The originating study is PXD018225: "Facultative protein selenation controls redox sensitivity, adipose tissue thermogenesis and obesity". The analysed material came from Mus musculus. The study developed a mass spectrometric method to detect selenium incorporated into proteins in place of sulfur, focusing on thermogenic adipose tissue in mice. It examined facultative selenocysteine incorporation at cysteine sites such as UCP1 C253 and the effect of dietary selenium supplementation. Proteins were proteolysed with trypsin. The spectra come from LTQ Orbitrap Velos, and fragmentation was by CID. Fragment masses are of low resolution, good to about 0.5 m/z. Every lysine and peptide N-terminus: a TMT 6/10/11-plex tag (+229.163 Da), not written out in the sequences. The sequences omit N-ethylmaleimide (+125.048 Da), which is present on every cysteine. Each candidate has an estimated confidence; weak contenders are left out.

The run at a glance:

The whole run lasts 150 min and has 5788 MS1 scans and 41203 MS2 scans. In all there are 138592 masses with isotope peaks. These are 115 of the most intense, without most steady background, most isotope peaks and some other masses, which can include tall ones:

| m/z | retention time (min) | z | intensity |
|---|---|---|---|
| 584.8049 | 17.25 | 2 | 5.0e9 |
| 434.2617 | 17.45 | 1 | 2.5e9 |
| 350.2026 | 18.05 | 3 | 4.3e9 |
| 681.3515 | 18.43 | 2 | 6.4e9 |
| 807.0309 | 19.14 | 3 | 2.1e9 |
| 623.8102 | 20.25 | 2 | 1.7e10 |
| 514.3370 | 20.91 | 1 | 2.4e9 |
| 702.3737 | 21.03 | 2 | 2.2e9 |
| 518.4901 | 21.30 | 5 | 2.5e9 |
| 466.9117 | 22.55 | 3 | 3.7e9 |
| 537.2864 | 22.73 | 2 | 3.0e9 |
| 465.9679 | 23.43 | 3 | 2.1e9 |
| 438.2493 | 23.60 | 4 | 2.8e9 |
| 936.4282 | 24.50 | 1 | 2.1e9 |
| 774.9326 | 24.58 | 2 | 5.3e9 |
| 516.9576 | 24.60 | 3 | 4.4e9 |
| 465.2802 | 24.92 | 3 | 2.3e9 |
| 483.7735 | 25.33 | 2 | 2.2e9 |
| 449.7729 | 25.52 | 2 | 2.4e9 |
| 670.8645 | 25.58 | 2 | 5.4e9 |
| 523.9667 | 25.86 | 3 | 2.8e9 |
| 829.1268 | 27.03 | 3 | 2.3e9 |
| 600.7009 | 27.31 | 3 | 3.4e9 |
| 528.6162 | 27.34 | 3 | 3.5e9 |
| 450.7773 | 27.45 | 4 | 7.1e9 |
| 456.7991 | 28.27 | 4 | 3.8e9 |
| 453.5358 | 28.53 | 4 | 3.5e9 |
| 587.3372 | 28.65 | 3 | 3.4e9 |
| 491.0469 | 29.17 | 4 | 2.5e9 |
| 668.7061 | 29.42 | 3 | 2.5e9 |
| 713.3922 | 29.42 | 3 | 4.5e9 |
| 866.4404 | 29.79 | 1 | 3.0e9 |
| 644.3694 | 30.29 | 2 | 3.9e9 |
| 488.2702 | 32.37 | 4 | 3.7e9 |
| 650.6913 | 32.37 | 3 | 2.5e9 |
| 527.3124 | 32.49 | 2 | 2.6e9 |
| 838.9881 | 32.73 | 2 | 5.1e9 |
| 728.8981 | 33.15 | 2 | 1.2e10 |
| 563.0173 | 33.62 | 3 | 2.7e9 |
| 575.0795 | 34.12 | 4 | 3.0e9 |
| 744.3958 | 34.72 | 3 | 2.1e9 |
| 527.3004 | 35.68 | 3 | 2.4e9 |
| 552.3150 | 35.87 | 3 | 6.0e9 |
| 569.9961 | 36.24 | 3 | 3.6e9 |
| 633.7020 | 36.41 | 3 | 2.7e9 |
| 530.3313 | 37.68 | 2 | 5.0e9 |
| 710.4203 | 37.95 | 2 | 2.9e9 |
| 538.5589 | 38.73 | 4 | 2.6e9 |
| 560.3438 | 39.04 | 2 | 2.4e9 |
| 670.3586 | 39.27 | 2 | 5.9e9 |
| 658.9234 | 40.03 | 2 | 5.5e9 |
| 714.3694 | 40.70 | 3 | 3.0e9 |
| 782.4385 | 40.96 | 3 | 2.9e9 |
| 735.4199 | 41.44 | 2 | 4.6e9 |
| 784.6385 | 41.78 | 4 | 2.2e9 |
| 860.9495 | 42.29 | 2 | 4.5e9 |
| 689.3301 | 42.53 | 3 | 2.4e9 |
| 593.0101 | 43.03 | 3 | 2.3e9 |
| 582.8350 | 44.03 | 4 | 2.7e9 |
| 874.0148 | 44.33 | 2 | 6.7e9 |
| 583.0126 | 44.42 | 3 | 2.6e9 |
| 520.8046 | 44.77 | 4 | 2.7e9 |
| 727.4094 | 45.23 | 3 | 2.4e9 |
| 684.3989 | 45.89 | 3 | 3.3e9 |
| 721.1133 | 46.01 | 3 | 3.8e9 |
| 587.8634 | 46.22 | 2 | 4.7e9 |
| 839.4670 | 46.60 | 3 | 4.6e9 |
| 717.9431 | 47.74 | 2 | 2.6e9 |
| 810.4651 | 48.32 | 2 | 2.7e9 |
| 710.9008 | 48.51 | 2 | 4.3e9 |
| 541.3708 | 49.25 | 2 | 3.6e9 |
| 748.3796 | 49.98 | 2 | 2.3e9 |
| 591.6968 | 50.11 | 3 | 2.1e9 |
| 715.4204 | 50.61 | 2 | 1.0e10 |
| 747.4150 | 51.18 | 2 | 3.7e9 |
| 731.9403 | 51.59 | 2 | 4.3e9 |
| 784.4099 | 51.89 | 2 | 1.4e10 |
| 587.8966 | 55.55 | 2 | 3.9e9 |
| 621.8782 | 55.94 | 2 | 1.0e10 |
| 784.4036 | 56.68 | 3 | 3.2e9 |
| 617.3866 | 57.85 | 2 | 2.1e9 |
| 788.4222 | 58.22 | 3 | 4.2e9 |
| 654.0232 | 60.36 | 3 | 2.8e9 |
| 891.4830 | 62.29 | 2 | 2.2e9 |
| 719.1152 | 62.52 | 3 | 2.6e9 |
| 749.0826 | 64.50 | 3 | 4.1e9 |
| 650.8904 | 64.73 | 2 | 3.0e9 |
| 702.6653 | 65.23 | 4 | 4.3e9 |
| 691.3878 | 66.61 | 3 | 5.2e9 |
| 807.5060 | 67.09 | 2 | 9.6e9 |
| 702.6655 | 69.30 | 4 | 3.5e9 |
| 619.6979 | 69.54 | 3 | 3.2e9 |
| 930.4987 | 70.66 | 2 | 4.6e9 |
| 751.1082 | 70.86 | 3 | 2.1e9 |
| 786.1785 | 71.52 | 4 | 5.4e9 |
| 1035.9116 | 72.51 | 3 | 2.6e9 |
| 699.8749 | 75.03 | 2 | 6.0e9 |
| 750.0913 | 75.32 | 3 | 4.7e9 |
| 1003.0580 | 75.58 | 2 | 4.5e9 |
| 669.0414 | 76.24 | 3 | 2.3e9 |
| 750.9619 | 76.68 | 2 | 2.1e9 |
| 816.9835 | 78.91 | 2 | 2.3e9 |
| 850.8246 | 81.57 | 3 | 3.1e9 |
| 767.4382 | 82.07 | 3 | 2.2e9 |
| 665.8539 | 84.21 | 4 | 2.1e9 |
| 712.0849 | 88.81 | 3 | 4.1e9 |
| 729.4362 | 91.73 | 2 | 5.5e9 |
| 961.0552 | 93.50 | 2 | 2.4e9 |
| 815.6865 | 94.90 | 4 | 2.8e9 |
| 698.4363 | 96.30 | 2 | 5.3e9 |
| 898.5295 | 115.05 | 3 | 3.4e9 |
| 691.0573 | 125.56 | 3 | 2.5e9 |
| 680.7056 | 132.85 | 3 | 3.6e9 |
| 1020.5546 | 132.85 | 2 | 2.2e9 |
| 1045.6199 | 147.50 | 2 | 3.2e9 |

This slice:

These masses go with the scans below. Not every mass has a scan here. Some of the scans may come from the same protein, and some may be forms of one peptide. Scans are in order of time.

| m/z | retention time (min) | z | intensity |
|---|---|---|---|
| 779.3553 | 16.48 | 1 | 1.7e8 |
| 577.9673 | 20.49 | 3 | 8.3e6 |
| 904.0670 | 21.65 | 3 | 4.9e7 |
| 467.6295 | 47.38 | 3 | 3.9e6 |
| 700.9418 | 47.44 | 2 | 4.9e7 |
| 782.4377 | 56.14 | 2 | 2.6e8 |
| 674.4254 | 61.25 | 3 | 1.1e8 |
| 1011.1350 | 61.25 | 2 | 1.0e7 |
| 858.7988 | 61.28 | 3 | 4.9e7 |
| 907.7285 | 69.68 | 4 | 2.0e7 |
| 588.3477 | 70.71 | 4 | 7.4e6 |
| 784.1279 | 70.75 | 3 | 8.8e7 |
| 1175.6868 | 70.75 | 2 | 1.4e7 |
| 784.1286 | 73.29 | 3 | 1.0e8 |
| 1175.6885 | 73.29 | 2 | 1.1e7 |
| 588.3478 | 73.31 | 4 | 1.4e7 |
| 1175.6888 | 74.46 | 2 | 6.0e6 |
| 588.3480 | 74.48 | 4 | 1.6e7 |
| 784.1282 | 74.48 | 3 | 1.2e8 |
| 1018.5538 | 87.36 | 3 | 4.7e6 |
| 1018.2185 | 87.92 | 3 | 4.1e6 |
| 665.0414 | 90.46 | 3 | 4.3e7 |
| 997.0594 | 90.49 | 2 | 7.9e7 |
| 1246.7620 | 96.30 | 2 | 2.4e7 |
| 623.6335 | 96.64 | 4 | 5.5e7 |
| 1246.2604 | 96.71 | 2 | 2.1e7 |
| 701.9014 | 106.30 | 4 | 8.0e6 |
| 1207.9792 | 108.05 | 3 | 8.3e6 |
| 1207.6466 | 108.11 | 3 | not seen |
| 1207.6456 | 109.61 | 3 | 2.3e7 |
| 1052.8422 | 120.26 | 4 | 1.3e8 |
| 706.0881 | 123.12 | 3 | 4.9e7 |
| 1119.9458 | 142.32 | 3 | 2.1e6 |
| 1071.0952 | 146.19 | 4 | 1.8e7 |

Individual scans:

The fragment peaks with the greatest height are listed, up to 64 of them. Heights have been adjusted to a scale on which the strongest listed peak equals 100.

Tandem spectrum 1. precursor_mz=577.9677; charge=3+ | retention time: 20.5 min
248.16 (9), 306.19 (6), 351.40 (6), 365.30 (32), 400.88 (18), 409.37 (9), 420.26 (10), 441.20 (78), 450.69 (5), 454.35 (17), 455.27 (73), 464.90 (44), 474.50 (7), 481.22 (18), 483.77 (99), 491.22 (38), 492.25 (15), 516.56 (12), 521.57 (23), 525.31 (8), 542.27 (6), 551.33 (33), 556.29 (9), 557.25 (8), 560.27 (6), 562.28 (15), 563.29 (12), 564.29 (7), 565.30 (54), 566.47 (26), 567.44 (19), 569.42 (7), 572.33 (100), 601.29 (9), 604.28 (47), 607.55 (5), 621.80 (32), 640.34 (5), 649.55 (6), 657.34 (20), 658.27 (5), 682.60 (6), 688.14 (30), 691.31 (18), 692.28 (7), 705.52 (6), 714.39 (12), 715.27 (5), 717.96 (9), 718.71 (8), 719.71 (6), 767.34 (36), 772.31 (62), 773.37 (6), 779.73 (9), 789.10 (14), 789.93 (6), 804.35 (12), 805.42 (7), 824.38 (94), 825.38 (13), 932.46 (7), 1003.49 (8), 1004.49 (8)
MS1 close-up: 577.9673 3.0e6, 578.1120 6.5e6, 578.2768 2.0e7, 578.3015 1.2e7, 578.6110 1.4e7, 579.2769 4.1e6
Assignment: SHFQAQLQQEMR [almost certain, 99%]
Protein: GRIP and coiled-coil domain-containing protein 1 (Gcc1, Q9D4H2)
Fragment matches:
y2	306.19
y5	691.31
y6	804.35
y7	932.46
y8	1003.49
b2	454.35
b3	601.29
b4(2+)	365.30
b5(2+)	400.88
b6(2+)	464.90
b7(2+)	521.57
b9(2+)	649.55
b11(2+)	779.73
precursor-H2O(3+)	572.33
y5 13C	692.28
y6 13C	805.42

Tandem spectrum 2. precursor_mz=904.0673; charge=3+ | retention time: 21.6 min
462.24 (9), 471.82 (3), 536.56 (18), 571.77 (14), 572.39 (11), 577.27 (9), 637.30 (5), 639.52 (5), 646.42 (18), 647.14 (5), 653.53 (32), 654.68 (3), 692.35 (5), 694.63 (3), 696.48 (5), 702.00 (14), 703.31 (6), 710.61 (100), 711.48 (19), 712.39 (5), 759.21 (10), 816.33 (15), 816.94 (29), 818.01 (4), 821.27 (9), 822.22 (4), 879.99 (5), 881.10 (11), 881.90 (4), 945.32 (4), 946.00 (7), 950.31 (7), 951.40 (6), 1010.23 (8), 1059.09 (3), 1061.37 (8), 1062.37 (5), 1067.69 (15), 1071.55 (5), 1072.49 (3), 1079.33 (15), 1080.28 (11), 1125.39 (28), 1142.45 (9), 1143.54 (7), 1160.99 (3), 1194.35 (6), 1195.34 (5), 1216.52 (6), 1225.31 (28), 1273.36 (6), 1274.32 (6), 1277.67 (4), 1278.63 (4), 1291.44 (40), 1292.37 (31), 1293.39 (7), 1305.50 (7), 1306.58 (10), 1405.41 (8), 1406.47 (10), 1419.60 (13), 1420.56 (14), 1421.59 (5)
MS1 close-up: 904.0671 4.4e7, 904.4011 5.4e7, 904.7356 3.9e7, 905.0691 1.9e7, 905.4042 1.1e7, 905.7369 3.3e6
Assignment: RASVCAEAYNPDEEEDDAESR [almost certain, 99%]
Protein: cAMP-dependent protein kinase type II-beta regulatory subunit (Prkar2b, P31324)
Fragment matches:
y4	462.24
y5	577.27
y6	692.35
y7	821.27
y8	950.31
y9	1079.33
y10	1194.35
y11	1291.44
y11(2+)	646.42
y12	1405.41
y12(2+)	703.31
b6(2+)	471.82
b7	1071.55
b7(2+)	536.56
b8	1142.45
b8(2+)	571.77
b9	1305.50
b9(2+)	653.53
b10	1419.60
b10(2+)	710.61
b11(2+)	759.21
b12(2+)	816.33
b13(2+)	881.10
b14(2+)	945.32
b16(2+)	1067.69
b17(2+)	1125.39
b19(2+)	1225.31
y9-H2O	1061.37
y7 13C	822.22
b7 13C	1072.49
y9 13C	1080.28
b8 13C	1143.54
y10 13C	1195.34
y11 13C	1292.37
b10 13C	1420.56

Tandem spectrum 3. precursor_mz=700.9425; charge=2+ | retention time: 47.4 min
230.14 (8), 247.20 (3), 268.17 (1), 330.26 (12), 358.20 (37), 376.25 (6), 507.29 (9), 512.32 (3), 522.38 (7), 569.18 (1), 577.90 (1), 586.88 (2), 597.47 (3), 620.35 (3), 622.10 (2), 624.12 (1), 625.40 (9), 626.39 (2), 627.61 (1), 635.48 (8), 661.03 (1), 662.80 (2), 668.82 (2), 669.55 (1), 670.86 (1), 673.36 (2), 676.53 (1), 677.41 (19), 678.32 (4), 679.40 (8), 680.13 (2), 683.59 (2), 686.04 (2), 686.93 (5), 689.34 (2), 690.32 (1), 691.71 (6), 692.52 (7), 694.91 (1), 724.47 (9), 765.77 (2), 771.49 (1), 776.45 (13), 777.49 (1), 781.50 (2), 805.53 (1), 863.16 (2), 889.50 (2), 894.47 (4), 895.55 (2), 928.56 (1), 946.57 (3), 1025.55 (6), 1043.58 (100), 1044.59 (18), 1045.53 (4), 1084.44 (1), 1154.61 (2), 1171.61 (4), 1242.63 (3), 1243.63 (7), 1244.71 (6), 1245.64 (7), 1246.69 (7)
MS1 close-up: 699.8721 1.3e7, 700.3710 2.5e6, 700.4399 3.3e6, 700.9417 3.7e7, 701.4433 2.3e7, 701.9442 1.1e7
Assignment: QPGIVGLMK [almost certain, 99%]
Protein: Thymocyte nuclear protein 1 (Thyn1, Q91YJ3)
Fragment matches:
y1	376.25
y2	507.29
y3	620.35
y4	677.41
y5	776.45
y6	889.50
y7	946.57
y8	1043.58
y8(2+)	522.38
b1	358.20
b3	512.32
b4	625.40
b5	724.47
b6	781.50
b7	894.47
b8	1025.55
a1	330.26
a4	597.47
b4 13C	626.39
y4 13C	678.32
y5 13C	777.49
b7 13C	895.55
y8 13C	1044.59

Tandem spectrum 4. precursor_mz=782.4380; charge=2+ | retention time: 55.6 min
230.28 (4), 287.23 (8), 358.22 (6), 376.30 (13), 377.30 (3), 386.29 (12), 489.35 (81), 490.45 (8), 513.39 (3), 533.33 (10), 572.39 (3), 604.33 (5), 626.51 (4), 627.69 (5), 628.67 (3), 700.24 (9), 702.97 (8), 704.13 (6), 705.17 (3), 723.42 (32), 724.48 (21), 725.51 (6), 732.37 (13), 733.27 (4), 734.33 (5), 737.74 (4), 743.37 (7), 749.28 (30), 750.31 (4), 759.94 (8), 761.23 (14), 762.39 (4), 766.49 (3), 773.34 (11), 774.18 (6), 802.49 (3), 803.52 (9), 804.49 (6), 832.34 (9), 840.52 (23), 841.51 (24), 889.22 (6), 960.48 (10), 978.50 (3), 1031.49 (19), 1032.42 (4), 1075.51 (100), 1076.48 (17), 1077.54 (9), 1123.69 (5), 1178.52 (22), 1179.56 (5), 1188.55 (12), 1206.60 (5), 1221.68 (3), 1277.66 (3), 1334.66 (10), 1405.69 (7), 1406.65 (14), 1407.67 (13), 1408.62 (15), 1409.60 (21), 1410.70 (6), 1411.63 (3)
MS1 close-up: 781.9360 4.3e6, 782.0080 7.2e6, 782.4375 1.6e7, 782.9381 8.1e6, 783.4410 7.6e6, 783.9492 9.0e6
Assignment: GVFCAGADLK [almost certain, 99%]
Protein: Enoyl-CoA hydratase domain-containing protein 2, mitochondrial (Echdc2, Q3TLP5)
Fragment matches:
y1	376.30
y2	489.35
y3	604.33
y5	732.37
y6	803.52
y7	1031.49
y8	1178.52
y9	1277.66
b1	287.23
b2	386.29
b3	533.33
b4	761.23
b5	832.34
b7	960.48
b8	1075.51
b9	1188.55
b4-H2O	743.37
precursor-H2O(2+)	773.34
y1 13C	377.30
y2 13C	490.45
b4 13C	762.39
y7 13C	1032.42
b8 13C	1076.48
y8 13C	1179.56

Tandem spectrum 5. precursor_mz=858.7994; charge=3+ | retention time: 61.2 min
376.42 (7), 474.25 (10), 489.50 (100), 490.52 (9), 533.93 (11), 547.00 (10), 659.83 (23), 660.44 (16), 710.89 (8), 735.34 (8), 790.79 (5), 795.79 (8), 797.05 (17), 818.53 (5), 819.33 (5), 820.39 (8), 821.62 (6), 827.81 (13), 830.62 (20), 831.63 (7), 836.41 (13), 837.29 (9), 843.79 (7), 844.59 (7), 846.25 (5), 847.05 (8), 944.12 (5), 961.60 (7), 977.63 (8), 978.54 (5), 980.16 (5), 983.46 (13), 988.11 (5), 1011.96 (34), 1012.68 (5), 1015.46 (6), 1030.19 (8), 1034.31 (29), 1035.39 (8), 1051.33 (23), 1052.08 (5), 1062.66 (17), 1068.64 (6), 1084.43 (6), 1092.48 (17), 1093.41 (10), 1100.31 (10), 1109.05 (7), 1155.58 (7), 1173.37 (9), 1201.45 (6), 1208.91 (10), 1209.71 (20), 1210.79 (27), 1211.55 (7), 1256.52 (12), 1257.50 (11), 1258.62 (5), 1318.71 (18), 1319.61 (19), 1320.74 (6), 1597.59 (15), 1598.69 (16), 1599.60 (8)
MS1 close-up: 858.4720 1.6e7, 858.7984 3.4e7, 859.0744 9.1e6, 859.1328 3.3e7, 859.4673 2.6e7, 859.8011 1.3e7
Assignment: EDGGFTFTATPEDFPKK [almost certain, 99%]
Protein: Transducin beta-like protein 2 (Tbl2, Q9R099)
Fragment matches:
y3	830.62
y4	977.63
y4(2+)	489.50
y5(2+)	547.00
y7	1318.71
y7(2+)	659.83
y8(2+)	710.89
y15(2+)	1051.33
y16(2+)	1109.05
b2	474.25
b5	735.34
b6	836.41
b7	983.46
b8	1084.43
b9	1155.58
b10	1256.52
b13	1597.59
b16(2+)	1100.31
b8-H2O(2+)	533.93
y3 13C	831.63
b6 13C	837.29
y4 13C	978.54
b10 13C	1257.50
b13 13C	1598.69

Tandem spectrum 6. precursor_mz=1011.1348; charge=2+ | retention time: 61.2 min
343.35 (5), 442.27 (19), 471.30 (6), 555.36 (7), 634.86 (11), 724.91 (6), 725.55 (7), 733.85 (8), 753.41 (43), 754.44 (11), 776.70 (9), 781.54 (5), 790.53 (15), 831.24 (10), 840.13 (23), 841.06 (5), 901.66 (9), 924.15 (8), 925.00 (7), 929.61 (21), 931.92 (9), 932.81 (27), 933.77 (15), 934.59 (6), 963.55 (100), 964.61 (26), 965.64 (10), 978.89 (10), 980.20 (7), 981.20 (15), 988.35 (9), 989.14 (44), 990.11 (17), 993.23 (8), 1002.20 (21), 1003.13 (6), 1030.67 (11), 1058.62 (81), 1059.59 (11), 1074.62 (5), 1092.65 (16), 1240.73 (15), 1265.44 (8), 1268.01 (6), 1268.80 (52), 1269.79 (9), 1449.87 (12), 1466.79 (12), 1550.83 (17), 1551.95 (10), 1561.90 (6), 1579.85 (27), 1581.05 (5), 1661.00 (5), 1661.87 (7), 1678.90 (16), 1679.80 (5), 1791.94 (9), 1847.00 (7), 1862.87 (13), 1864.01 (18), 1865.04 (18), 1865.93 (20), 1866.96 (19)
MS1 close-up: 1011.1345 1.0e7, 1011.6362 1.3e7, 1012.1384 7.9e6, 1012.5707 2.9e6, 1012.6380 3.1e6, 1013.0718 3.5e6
Assignment: IQTKEPLPTLPLGR [almost certain, 99%]
Protein: Serine protease HTRA2, mitochondrial (Htra2, Q9JIY5)
Fragment matches:
y4	442.27
y7	753.41
y9	963.55
y10	1092.65
y11	1449.87
y11(2+)	725.55
y12	1550.83
y13	1678.90
y13(2+)	840.13
b1	343.35
b2	471.30
b4	929.61
b5	1058.62
b7	1268.80
b7(2+)	634.86
b9	1466.79
b9(2+)	733.85
b10	1579.85
b10(2+)	790.53
b13	1847.00
b13(2+)	924.15
y10-H2O	1074.62
y13-H2O	1661.00
y13-NH3	1661.87
b10-H2O	1561.90
a4	901.66
a5	1030.67
a7	1240.73
precursor-H2O(2+)	1002.20
y7 13C	754.44
y9 13C	964.61
b5 13C	1059.59
b7 13C	1269.79
y12 13C	1551.95
b10 13C	1581.05
y13 13C	1679.80

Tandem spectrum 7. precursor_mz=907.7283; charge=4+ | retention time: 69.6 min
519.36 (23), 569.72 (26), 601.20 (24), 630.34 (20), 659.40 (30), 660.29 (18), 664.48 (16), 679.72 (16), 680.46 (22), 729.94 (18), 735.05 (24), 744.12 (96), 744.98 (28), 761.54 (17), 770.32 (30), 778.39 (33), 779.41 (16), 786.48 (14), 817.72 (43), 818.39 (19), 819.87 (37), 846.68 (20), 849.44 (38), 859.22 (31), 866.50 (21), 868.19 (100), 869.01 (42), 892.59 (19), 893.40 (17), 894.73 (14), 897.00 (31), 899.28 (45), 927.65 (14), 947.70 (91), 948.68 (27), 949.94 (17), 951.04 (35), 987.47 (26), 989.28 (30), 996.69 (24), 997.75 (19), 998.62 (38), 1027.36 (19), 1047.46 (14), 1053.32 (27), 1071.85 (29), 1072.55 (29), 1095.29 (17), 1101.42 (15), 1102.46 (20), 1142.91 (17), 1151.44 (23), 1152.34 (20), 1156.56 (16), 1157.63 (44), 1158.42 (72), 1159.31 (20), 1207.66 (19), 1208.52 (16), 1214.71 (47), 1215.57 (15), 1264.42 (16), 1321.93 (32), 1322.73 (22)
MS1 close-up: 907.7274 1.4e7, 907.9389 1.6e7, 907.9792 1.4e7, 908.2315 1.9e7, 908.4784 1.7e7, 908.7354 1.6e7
Assignment: KYESAYGTQFTPCQLLLDHANNSSK [almost certain, 99%]
Protein: Trifunctional enzyme subunit alpha, mitochondrial (Hadha, Q8BMS1)
Fragment matches:
y5	778.39
y6	849.44
y8	1101.42
y13(2+)	899.28
y14(2+)	947.70
y16(2+)	1071.85
b5(2+)	519.36
b9(2+)	744.12
b10(2+)	817.72
b11(2+)	868.19
b15(2+)	1151.44
b16(2+)	1207.66
b17(2+)	1264.42
b18(2+)	1321.93
b20(3+)	951.04
y4 or y10(2+)	664.48
y9 or y19(2+)	1214.71
y5 13C	779.41

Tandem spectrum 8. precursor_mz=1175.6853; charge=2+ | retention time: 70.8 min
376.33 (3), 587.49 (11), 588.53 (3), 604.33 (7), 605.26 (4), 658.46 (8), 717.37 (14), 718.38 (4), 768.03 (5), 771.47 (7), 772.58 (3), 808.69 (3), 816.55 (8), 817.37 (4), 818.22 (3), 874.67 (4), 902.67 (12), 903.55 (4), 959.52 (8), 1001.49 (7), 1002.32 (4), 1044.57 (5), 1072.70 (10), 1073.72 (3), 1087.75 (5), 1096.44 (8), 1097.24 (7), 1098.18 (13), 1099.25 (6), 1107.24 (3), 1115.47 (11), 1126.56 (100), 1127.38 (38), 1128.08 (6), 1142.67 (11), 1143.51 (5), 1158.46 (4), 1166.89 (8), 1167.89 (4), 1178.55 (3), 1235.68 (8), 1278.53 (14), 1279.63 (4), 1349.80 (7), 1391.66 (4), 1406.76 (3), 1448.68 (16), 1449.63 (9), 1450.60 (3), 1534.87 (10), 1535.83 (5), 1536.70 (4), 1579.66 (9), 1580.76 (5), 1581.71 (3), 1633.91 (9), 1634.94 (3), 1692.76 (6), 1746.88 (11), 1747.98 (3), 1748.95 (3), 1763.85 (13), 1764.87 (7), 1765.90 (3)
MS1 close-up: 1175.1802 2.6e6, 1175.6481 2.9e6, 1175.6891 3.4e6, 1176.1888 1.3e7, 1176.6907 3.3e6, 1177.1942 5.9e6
Assignment: KALMGLYNGQVLCK [almost certain, 99%]
Protein: Trifunctional enzyme subunit alpha, mitochondrial (Hadha, Q8BMS1)
Fragment matches:
y1	376.33
y2	604.33
y3	717.37
y4	816.55
y6	1001.49
y7	1115.47
y8	1278.53
y9	1391.66
y10	1448.68
y11	1579.66
y12	1692.76
y13	1763.85
b1	587.49
b2	658.46
b3	771.47
b4	902.67
b5	959.52
b6	1072.70
b7	1235.68
b8	1349.80
b9	1406.76
b10	1534.87
b11	1633.91
b12	1746.88
a4	874.67
a6	1044.57
b1 13C	588.53
y3 13C	718.38
b3 13C	772.58
y4 13C	817.37
b4 13C	903.55
y6 13C	1002.32
b6 13C	1073.72
y8 13C	1279.63
y10 13C	1449.63
b10 13C	1535.83
y11 13C	1580.76
b11 13C	1634.94
b12 13C	1747.98
y13 13C	1764.87

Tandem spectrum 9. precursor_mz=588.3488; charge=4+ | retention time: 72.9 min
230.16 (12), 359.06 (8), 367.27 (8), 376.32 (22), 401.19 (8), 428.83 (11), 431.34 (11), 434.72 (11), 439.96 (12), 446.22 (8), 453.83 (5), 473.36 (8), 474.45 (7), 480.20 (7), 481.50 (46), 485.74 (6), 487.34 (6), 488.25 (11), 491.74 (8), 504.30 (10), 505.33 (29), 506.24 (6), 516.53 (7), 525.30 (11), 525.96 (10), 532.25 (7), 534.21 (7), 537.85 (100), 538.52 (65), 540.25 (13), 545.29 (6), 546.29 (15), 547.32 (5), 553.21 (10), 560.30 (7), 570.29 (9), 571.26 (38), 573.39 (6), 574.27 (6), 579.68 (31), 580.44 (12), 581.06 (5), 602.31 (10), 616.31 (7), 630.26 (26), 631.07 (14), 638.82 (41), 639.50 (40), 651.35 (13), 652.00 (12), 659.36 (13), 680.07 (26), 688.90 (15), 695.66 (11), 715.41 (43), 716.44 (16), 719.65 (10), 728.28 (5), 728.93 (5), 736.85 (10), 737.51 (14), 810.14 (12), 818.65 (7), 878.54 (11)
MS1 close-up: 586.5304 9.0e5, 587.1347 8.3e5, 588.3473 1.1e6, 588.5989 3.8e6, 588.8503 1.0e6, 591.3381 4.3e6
Assignment: ALMGLYNGQVLCKK [almost certain, 99%]
Protein: Trifunctional enzyme subunit alpha, mitochondrial (Hadha, Q8BMS1)
Fragment matches:
y1	376.32
y2(2+)	367.27
y3(2+)	481.50
y4(2+)	537.85
y6(2+)	651.35
y7(2+)	680.07
y8(2+)	736.85
y9(2+)	818.65
y9(3+)	546.29
b3	545.29
b4	602.31
b5	715.41
b6	878.54
b8(2+)	525.30
b10(2+)	638.82
b11(2+)	695.66
b5 13C	716.44

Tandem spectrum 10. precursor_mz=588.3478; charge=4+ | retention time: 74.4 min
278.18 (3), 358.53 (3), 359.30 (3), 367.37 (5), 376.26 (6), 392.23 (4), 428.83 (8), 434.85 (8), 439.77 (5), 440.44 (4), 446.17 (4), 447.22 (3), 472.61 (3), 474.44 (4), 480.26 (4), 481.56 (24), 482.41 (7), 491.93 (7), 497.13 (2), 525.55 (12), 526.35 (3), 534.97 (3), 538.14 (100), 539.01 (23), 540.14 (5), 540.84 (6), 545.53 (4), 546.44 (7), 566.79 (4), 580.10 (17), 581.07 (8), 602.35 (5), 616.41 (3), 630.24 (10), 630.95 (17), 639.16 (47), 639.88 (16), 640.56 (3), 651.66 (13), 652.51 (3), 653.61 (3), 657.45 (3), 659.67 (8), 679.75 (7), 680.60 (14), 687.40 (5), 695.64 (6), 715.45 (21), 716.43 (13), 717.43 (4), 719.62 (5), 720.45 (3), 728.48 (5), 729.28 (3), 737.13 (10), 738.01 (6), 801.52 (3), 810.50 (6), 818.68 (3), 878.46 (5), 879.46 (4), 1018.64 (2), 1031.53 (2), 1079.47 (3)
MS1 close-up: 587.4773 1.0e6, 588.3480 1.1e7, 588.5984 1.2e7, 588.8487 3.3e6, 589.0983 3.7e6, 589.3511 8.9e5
The same precursor as scan 9, but 2 min later. Recurring here: scan 9's b8(2+), b10(2+), y1, y3(2+), y4(2+), y6(2+), y8(2+) and y9(2+).
Assignment: ALMGLYNGQVLCKK [almost certain, 99%]
Protein: Trifunctional enzyme subunit alpha, mitochondrial (Hadha, Q8BMS1)
Fragment matches:
y1	376.26
y3(2+)	481.56
y4(2+)	538.14
y6(2+)	651.66
y8(2+)	737.13
y9(2+)	818.68
b4	602.35
b5	715.45
b6	878.46
b8(2+)	525.55
b10(2+)	639.16

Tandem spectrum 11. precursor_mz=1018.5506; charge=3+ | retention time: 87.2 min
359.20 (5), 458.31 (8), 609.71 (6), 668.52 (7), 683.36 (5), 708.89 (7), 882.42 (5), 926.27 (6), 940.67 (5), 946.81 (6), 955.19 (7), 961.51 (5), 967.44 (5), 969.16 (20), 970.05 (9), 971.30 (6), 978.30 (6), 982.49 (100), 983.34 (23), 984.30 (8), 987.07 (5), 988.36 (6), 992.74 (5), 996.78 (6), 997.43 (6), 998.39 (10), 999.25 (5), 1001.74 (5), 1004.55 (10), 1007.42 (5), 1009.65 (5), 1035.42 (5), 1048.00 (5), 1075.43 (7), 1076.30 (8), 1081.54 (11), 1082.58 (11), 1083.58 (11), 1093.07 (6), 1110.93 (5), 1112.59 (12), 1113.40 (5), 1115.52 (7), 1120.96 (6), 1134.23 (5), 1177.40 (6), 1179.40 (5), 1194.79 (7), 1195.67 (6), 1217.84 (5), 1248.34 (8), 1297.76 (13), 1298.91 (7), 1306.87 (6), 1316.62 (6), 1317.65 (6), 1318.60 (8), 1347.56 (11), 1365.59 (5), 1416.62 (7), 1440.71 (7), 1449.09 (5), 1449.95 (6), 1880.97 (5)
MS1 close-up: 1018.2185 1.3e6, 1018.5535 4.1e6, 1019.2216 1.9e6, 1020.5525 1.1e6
Assignment: EVPISNGSGFVVASDGLIVTN[+0.9840]AHVVADR [more likely than not, 65%]; EVPISN[+0.9840]GSGFVVASDGLIVTNAHVVADR [less likely, 20%]; something else [less likely, 15%]
Protein: Serine protease HTRA2, mitochondrial (Htra2, Q9JIY5)
Fragment matches (best match):
y8	882.42
y10	1082.58
y13	1365.59
y13(2+)	683.36
y19(2+)	992.74
y22(2+)	1093.07
b1	359.20
b2	458.31
b4	668.52
b10	1217.84
b11	1316.62
b23(2+)	1248.34
b24(2+)	1297.76
b25(2+)	1347.56

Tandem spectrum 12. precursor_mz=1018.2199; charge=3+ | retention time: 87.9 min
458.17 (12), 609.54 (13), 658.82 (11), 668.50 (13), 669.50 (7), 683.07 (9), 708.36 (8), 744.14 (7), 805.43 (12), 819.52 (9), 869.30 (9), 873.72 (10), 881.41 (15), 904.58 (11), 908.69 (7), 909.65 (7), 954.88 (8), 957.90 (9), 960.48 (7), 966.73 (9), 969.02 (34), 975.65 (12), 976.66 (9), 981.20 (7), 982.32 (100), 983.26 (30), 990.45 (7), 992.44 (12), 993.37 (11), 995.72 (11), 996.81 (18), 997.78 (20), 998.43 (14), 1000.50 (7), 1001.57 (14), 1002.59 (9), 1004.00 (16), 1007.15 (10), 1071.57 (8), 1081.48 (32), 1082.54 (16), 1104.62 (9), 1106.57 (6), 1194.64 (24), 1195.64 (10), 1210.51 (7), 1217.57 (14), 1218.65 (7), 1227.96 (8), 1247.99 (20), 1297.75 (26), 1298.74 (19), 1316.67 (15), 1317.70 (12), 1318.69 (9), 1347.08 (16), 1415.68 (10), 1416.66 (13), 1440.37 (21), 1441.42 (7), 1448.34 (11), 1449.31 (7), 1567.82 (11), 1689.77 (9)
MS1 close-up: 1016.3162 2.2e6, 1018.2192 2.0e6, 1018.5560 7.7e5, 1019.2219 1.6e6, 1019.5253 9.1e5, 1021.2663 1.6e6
Assignment: EVPISNGSGFVVASDGLIVTNAHVVADR [almost certain, 99%]
Protein: Serine protease HTRA2, mitochondrial (Htra2, Q9JIY5)
Fragment matches:
y8	881.41
y9	982.32
y10	1081.48
y11	1194.64
y13(2+)	683.07
y16(2+)	819.52
y19(2+)	992.44
b2	458.17
b4	668.50
b10	1217.57
b11	1316.67
b11(2+)	658.82
b12	1415.68
b12(2+)	708.36
b16(2+)	873.72
b23(2+)	1247.99
y18-H2O(2+)	909.65
b6 or y17(2+)	869.30
b4 13C	669.50
y9 13C	983.26
y10 13C	1082.54
y11 13C	1195.64
b10 13C	1218.65
b11 13C	1317.70

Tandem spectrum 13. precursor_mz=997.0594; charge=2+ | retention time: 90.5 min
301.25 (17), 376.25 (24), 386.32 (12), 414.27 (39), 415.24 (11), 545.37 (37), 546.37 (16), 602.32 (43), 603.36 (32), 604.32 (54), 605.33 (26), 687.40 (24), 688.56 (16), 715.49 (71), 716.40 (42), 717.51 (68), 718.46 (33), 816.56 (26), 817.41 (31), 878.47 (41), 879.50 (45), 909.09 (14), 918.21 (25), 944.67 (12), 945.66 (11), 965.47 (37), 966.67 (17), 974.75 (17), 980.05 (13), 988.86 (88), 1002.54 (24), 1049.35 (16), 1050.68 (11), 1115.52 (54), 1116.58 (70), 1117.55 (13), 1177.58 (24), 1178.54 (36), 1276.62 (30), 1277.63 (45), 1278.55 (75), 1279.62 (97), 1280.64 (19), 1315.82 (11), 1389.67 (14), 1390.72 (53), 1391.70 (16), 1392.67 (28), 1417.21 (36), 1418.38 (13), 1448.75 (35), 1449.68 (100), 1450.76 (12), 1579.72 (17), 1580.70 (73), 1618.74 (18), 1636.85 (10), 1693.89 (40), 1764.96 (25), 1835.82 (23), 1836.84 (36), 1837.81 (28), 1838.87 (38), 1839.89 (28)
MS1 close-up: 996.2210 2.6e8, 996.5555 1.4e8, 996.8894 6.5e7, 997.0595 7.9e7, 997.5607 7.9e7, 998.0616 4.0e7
Compared with scan 8, the neutral mass is about 357.25 Da lighter. Recurring here: scan 8's y2, y3, y4, y7, y8, y9, y10 and y11. Moved by the same mass: scan 8's b2 to 301.25 (b1 here), b3 to 414.27 (b2 here), b4 to 545.37 (b3 here), b5 to 602.32 (b4 here), b6 to 715.49 (b5 here).
Assignment: ALMGLYNGQVLCK [almost certain, 99%]
Protein: Trifunctional enzyme subunit alpha, mitochondrial (Hadha, Q8BMS1)
Fragment matches:
y1	376.25
y2	604.32
y3	717.51
y4	816.56
y5	944.67
y7	1115.52
y8	1278.55
y9	1391.70
y10	1448.75
y11	1579.72
b1	301.25
b2	414.27
b3	545.37
b4	602.32
b5	715.49
b6	878.47
b9	1177.58
b10	1276.62
b11	1389.67
a2	386.32
a5	687.40
precursor-NH3(2+)	988.86
b2 13C	415.24
b3 13C	546.37
y2 13C	605.33
b5 13C	716.40
y3 13C	718.46

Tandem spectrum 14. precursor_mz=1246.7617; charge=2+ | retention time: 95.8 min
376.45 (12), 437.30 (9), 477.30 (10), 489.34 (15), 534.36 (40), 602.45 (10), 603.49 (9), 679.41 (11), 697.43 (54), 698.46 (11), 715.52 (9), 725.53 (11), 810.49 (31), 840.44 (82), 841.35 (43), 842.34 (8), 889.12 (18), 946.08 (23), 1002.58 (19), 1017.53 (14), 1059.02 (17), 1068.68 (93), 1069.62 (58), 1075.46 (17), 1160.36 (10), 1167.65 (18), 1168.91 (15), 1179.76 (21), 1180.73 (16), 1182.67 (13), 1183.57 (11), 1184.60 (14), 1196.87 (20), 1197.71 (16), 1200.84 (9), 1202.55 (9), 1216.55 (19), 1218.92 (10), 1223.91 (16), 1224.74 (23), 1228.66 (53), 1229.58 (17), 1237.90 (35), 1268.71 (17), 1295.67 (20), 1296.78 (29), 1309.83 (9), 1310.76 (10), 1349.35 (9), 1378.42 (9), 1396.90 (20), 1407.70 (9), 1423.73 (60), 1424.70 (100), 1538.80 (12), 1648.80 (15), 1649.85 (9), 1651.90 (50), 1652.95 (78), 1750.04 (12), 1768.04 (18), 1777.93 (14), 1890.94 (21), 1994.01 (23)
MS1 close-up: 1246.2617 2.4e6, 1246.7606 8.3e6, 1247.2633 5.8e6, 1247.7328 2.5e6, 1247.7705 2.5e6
Assignment: LRPEDITQIQ[+0.9840]PQQLLLK [about even, 50%]; LRPEDITQIQPQ[+0.9840]QLLLK [less likely, 15%]; LRPEDITQIQPQQ[+0.9840]LLLK [less likely, 10%]; LRPEDITQ[+0.9840]IQPQQLLLK [less likely, 10%]
Protein: Integrin beta-1 (Itgb1, P09055)
Fragment matches (best match):
y2	489.34
y3	602.45
y4	715.52
y7	1068.68
y8	1197.71
y9	1310.76
y12	1652.95
y13	1768.04
y15	1994.01
y16(2+)	1075.46
b4	725.53
b5	840.44
b8	1182.67
b9	1295.67
b10	1424.70
b12	1649.85
b13	1777.93
b14	1890.94
b14(2+)	946.08
b15(2+)	1002.58
b16(2+)	1059.02
b10-NH3	1407.70
y4-H2O or a4	697.43
precursor-H2O(2+)	1237.90
b5 13C	841.35
y7 13C	1069.62
b8 13C	1183.57

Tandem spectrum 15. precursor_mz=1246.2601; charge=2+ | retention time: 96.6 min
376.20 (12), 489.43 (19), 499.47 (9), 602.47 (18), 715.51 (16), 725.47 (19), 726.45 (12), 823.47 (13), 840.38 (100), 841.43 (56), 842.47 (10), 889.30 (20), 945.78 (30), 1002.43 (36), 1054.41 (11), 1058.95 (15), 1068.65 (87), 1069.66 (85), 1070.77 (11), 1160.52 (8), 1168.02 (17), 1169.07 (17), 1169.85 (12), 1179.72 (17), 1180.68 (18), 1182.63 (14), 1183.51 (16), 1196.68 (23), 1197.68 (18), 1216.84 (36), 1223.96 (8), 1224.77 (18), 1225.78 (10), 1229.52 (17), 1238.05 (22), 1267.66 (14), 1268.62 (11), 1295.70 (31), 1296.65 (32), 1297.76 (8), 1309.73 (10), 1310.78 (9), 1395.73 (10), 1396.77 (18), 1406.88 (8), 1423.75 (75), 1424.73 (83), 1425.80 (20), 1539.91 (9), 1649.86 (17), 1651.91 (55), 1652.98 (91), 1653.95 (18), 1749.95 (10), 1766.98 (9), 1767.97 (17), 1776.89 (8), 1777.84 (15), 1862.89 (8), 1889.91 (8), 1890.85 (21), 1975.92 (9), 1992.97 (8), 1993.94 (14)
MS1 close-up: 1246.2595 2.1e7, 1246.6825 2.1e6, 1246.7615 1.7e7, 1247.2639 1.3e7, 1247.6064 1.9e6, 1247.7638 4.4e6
Assignment: LRPEDITQIQPQQLLLK [almost certain, 99%]
Protein: Integrin beta-1 (Itgb1, P09055)
Fragment matches:
y1	376.20
y2	489.43
y3	602.47
y4	715.51
y7	1068.65
y8	1196.68
y9	1309.73
y12	1651.91
y13	1766.98
y15	1992.97
b2	499.47
b4	725.47
b5	840.38
b7	1054.41
b8	1182.63
b9	1295.70
b10	1423.75
b13	1776.89
b14	1889.91
b14(2+)	945.78
b15(2+)	1002.43
y8-NH3	1179.72
y13-NH3	1749.95
b5-NH3	823.47
b10-NH3	1406.88
a9	1267.66
a10	1395.73
b4 13C	726.45
b5 13C	841.43
y8 13C	1197.68
y9 13C	1310.78
b10 13C	1424.73

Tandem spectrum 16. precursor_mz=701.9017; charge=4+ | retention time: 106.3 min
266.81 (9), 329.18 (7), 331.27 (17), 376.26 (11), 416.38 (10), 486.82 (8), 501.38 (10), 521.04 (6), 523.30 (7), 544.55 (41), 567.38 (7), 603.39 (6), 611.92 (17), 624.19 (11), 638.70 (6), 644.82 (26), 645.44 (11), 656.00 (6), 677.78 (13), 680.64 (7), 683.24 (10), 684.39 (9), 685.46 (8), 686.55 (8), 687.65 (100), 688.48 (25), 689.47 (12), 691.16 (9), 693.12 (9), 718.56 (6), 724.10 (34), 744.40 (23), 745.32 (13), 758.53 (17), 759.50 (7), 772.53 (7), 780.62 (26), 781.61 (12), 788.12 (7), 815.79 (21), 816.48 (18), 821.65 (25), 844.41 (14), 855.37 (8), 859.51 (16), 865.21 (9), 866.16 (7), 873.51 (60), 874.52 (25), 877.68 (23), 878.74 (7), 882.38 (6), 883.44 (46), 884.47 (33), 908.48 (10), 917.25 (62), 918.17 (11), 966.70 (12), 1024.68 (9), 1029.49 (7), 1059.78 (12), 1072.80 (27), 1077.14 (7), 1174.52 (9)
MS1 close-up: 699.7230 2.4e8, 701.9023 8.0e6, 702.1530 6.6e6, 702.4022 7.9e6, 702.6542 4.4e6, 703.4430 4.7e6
Assignment: LTGWADVSDALAELKDEKR [almost certain, 98%]
Protein: Solute carrier family 2, facilitated glucose transporter member 4 (Slc2a4, P14142)
Fragment matches:
y2(2+)	266.81
y3(2+)	331.27
y5(2+)	567.38
y6(2+)	624.19
y8(2+)	724.10
y9(3+)	521.04
y10(2+)	816.48
y10(3+)	544.55
y12(2+)	917.25
y12(3+)	611.92
y13(2+)	966.70
y14(3+)	683.24
y17(3+)	788.12
y18(3+)	821.65
b3	501.38
b4	687.65
b5	758.53
b9	1174.52
b16(2+)	1072.80
b18(3+)	877.68
a2	416.38
b6 or y11(2+)	873.51
y15(2+) or b8	1059.78
b4 13C	688.48

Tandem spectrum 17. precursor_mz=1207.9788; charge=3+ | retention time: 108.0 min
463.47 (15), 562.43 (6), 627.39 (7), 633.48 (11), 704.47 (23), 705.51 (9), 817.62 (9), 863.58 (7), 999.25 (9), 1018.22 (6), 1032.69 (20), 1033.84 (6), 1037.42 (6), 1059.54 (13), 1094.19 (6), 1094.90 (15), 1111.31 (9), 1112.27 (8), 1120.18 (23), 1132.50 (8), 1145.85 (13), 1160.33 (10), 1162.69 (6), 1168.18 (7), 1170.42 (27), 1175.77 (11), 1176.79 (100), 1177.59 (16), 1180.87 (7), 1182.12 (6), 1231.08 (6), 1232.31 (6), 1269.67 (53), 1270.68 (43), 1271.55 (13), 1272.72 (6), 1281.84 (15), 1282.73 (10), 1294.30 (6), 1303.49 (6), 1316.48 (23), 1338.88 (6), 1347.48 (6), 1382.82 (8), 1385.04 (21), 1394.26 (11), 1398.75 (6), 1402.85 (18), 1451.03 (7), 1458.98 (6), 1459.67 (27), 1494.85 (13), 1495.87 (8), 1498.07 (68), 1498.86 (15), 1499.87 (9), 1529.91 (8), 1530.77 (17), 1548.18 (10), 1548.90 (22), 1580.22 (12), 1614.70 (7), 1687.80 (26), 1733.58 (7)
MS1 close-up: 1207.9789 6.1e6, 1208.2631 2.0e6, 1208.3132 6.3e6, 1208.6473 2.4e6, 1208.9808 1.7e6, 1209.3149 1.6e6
Assignment: EVESVTPEHCIFASN[-17.0265]TSALPINQIAAVSK [less likely, 30%]; something else [more likely than not, 70%]
Protein: Trifunctional enzyme subunit alpha, mitochondrial (Hadha, Q8BMS1), if the peptide is right
Fragment matches:
y2	463.47
y3	562.43
y4	633.48
y5	704.47
y6	817.62
y8	1059.54
y10	1269.67
y11	1382.82
b12(2+)	863.58
b19(2+)	1176.79
b24(2+)	1459.67
b26(2+)	1530.77
b27(2+)	1580.22
b16-H2O(2+)	1032.69
b19-H2O(2+)	1168.18
b23-H2O(2+)	1394.26
b28-H2O(2+)	1614.70
y5 13C	705.51
y10 13C	1270.68

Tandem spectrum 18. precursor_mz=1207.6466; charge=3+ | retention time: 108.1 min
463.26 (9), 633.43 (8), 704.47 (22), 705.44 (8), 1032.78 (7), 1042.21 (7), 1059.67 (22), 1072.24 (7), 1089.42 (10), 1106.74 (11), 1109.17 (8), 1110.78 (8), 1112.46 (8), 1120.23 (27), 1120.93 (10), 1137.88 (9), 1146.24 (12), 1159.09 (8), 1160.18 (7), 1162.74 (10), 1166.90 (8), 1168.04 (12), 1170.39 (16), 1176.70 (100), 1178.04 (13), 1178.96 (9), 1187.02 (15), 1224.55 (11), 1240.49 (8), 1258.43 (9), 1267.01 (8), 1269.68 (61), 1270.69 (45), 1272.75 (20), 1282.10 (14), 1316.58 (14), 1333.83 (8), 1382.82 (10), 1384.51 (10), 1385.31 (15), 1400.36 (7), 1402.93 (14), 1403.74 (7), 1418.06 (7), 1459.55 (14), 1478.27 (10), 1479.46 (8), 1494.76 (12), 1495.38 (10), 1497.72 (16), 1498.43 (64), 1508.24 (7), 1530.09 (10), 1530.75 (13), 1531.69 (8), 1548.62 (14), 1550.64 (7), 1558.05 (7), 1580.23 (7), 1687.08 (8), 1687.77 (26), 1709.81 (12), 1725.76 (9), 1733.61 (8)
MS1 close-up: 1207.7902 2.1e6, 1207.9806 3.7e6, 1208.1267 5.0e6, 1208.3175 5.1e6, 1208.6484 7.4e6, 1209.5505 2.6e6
Assignment: not identified

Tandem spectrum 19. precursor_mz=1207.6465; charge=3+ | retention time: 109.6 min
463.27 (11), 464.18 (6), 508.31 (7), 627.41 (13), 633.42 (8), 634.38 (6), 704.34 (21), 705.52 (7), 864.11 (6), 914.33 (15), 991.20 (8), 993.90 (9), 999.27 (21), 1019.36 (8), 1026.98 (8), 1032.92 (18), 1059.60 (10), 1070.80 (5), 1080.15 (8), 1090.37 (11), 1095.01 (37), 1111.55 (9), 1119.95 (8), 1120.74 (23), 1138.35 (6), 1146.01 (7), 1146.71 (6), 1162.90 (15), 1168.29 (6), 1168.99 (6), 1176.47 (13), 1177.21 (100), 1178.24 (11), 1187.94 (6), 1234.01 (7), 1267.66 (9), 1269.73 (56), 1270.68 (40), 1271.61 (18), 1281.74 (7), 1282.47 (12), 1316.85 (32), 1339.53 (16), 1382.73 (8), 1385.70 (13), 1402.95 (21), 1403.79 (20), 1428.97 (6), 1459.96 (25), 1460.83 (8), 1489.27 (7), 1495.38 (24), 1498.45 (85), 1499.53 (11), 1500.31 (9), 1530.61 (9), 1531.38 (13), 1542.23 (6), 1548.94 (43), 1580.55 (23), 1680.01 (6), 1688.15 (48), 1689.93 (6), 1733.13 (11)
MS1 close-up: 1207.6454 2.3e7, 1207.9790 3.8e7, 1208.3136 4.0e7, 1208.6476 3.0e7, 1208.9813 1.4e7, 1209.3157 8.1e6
Assignment: none found

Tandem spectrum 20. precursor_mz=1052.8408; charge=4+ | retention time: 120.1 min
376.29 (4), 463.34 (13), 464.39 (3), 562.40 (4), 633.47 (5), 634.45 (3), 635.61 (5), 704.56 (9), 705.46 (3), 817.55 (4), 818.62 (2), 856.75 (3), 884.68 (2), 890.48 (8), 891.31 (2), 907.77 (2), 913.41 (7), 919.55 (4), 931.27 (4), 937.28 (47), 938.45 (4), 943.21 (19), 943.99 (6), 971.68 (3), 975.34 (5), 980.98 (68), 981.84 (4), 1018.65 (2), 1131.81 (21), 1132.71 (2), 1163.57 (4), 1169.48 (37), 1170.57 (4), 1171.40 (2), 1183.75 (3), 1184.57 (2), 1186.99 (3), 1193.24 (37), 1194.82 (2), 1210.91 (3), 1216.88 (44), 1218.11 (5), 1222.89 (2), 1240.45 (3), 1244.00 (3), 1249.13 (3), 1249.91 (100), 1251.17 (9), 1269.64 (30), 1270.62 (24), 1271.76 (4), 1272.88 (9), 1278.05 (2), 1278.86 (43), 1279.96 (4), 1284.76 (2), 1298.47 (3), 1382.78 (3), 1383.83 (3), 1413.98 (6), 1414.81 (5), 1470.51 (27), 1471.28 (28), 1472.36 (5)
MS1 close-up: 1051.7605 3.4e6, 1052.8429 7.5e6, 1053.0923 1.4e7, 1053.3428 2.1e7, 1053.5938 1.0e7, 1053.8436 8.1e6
Assignment: VLKEVESVTPEHCIFASNTSALPINQIAAVSK [almost certain, 99%]
Protein: Trifunctional enzyme subunit alpha, mitochondrial (Hadha, Q8BMS1)
Fragment matches:
y1	376.29
y2	463.34
y3	562.40
y4	633.47
y5	704.56
y6	817.55
y10	1269.64
y10(2+)	635.61
y11	1382.78
b16(2+)	1183.75
b21(2+)	1413.98
b21(3+)	943.21
b22(2+)	1470.51
b22(3+)	980.98
y2 13C	464.39
y5 13C	705.46
y6 13C	818.62
y10 13C	1270.62

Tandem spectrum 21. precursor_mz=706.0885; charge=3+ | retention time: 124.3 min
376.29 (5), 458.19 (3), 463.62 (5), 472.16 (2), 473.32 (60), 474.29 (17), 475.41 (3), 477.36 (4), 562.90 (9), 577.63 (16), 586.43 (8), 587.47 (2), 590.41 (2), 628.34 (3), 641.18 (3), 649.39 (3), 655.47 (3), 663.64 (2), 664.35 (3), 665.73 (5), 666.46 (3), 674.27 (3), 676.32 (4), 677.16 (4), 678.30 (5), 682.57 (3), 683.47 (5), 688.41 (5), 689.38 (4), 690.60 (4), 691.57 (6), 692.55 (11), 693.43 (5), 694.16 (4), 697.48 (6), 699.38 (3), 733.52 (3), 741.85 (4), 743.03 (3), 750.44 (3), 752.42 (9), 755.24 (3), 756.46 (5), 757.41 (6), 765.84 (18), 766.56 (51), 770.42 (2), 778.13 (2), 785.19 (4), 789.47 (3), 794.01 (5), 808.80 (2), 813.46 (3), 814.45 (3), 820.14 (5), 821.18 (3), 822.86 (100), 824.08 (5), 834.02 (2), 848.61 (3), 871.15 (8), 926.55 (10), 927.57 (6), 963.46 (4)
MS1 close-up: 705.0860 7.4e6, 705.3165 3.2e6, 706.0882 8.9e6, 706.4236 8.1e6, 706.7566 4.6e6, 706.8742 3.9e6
Assignment: LTALQGIQVDDFLPK [almost certain, 99%]
Protein: Sarcolemma associated protein (Slmap, F6WY34)
Fragment matches:
y1	376.29
y2	473.32
y3	586.43
y4	733.52
y6	963.46
b4	628.34
b5	756.46
b6	813.46
b7	926.55
b9(2+)	577.63
b11(2+)	692.55
b12(2+)	765.84
b13(2+)	822.86
b14(2+)	871.15
y2 13C	474.29
y3 13C	587.47
b7 13C	927.57

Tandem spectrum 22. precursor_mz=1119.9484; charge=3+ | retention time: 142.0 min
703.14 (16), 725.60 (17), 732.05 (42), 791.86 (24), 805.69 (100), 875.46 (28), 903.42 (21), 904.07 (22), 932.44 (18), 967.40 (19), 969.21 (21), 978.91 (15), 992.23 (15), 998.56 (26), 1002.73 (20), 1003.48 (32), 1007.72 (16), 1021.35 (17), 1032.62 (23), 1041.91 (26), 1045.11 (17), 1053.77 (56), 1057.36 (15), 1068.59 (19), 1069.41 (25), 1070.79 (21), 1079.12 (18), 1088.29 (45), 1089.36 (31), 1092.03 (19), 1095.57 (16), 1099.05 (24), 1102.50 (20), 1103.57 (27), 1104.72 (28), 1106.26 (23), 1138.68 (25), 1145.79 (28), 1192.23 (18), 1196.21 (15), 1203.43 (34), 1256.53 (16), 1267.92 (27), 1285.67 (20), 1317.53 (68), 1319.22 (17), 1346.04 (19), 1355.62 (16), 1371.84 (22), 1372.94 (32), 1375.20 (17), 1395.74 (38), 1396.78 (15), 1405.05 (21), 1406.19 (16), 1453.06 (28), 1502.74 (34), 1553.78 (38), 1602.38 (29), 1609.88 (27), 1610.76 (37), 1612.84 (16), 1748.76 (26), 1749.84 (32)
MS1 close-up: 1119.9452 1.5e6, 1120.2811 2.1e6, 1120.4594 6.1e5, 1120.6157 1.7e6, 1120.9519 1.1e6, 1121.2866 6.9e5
Assignment: KLDALTTGFGFPVGAATLADEVGVDVAQH [almost certain, 99%]
Protein: Trifunctional enzyme subunit alpha, mitochondrial (Hadha, Q8BMS1)
Fragment matches:
y7	725.60
y10	1068.59
y18	1748.76
y22(2+)	1079.12
b10(2+)	732.05
b11	1609.88
b11(2+)	805.69
b14(2+)	932.44
b16(2+)	1003.48
b17(2+)	1053.77
b19(2+)	1145.79
b20(2+)	1203.43
b21(2+)	1267.92
b22(2+)	1317.53
b23(2+)	1346.04
b24(2+)	1395.74
b25(2+)	1453.06
b26(2+)	1502.74
y18 13C	1749.84

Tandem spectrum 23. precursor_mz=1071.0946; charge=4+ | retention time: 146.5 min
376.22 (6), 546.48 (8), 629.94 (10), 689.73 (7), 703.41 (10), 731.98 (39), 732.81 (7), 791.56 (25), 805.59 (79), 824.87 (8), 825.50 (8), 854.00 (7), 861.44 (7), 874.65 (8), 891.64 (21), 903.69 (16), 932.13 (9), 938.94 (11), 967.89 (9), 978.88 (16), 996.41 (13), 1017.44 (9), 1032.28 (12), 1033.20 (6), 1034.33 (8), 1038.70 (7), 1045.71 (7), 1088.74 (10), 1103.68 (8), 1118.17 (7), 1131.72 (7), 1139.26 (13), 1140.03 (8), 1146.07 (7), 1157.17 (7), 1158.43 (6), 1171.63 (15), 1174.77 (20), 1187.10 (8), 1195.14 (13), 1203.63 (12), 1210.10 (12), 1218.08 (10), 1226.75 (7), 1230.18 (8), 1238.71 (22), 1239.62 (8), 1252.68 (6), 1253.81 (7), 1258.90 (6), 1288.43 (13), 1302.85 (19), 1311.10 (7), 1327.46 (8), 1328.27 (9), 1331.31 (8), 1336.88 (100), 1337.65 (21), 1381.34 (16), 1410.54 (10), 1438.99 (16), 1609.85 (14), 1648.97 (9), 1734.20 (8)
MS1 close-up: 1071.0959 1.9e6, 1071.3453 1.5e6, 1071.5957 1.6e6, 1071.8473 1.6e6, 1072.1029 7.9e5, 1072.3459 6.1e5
Assignment: KLDALTTGFGFPVGAATLADEVGVD[-18.0106]VAQHVAEDLGK [about even, 45%]; KLDALTTGFGFPVGAATLADEVGVDVAQHVAED[-18.0106]LGK [less likely, 20%]; KLDALTTGFGFPVGAATLADEVGVDVAQHVAE[-18.0106]DLGK [less likely, 10%]; something else [less likely, 25%]
Protein: Trifunctional enzyme subunit alpha, mitochondrial (Hadha, Q8BMS1), if the peptide is right
Fragment matches (best match):
y1	376.22
y3	546.48
y6	861.44
y14	1648.97
y14(2+)	824.87
y15(2+)	874.65
y16(2+)	938.94
y18(2+)	1032.28
y19(2+)	1088.74
y20(2+)	1139.26
y21(2+)	1174.77
y22(2+)	1210.10
y23(2+)	1238.71
y24(2+)	1288.43
y25(2+)	1336.88
y25(3+)	891.64
y26(2+)	1410.54
y27(2+)	1438.99
y33(2+)	1734.20
b8(2+)	629.94
b9(2+)	703.41
b10(2+)	731.98
b11	1609.85
b11(2+)	805.59
b12(2+)	854.00
b13(2+)	903.69
b14(2+)	932.13
b15(2+)	967.89
b20(2+)	1203.63
b35(3+)	1302.85

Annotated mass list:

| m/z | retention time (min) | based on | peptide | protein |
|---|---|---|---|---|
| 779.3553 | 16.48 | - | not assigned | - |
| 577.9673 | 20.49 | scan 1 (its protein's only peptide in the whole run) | SHFQAQLQQEMR | Gcc1 (rests on one peptide) |
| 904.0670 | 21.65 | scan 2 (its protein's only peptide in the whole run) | RASVCAEAYNPDEEEDDAESR | Prkar2b (rests on one peptide) |
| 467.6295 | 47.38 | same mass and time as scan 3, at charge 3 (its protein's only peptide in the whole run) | QPGIVGLMK | Thyn1 (rests on one peptide) |
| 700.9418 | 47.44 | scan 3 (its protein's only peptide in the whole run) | QPGIVGLMK | Thyn1 (rests on one peptide) |
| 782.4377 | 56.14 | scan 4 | GVFCAGADLK | Echdc2 |
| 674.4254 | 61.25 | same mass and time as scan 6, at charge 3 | IQTKEPLPTLPLGR | Htra2 |
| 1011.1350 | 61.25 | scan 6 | IQTKEPLPTLPLGR | Htra2 |
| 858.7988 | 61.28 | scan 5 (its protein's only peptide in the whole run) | EDGGFTFTATPEDFPKK | Tbl2 (rests on one peptide) |
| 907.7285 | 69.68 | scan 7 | KYESAYGTQFTPCQLLLDHANNSSK | Hadha |
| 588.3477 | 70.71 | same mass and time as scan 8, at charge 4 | KALMGLYNGQVLCK | Hadha |
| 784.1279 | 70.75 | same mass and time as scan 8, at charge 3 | KALMGLYNGQVLCK | Hadha |
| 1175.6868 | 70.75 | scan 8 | KALMGLYNGQVLCK | Hadha |
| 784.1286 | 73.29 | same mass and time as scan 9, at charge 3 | ALMGLYNGQVLCKK | Hadha |
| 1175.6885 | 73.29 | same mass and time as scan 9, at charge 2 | ALMGLYNGQVLCKK | Hadha |
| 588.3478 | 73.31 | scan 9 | ALMGLYNGQVLCKK | Hadha |
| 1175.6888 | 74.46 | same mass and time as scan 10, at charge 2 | ALMGLYNGQVLCKK | Hadha |
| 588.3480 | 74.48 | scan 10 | ALMGLYNGQVLCKK | Hadha |
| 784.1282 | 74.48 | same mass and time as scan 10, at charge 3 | ALMGLYNGQVLCKK | Hadha |
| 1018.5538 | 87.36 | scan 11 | EVPISNGSGFVVASDGLIVTN[+0.9840]AHVVADR (site uncertain) | Htra2 |
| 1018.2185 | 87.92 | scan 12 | EVPISNGSGFVVASDGLIVTNAHVVADR | Htra2 |
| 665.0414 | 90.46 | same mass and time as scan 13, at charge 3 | ALMGLYNGQVLCK | Hadha |
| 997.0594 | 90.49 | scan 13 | ALMGLYNGQVLCK | Hadha |
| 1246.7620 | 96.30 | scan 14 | LRPEDITQIQ[+0.9840]PQQLLLK (uncertain) | Itgb1 |
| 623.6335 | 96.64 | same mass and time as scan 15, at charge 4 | LRPEDITQIQPQQLLLK | Itgb1 |
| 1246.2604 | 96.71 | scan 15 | LRPEDITQIQPQQLLLK | Itgb1 |
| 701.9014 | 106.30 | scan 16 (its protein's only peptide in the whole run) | LTGWADVSDALAELKDEKR | Slc2a4 (rests on one peptide) |
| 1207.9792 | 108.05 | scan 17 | EVESVTPEHCIFASN[-17.0265]TSALPINQIAAVSK (only a guess) | Hadha, if the peptide is right |
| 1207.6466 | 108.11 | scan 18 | not assigned | - |
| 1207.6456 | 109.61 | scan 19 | not assigned | - |
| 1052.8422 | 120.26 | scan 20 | VLKEVESVTPEHCIFASNTSALPINQIAAVSK | Hadha |
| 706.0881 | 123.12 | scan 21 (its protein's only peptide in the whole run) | LTALQGIQVDDFLPK | Slmap (rests on one peptide) |
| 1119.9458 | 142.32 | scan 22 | KLDALTTGFGFPVGAATLADEVGVDVAQH | Hadha |
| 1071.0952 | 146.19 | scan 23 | KLDALTTGFGFPVGAATLADEVGVD[-18.0106]VAQHVAEDLGK (only a guess) | Hadha, if the peptide is right |

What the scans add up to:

- Scans 6, 11 and 12: 2 peptides of Serine protease HTRA2, mitochondrial (Htra2, Q9JIY5). These scans cover residues 176-203 and 234-247 of its 458 residues.
- Scans 7, 8, 9, 10, 13, 20 and 22: 6 peptides of Trifunctional enzyme subunit alpha, mitochondrial (Hadha, Q8BMS1). These scans cover residues 337-351, 458-489, 570-598 and 735-759 of its 763 residues. Scans 17 and 23 may belong here too.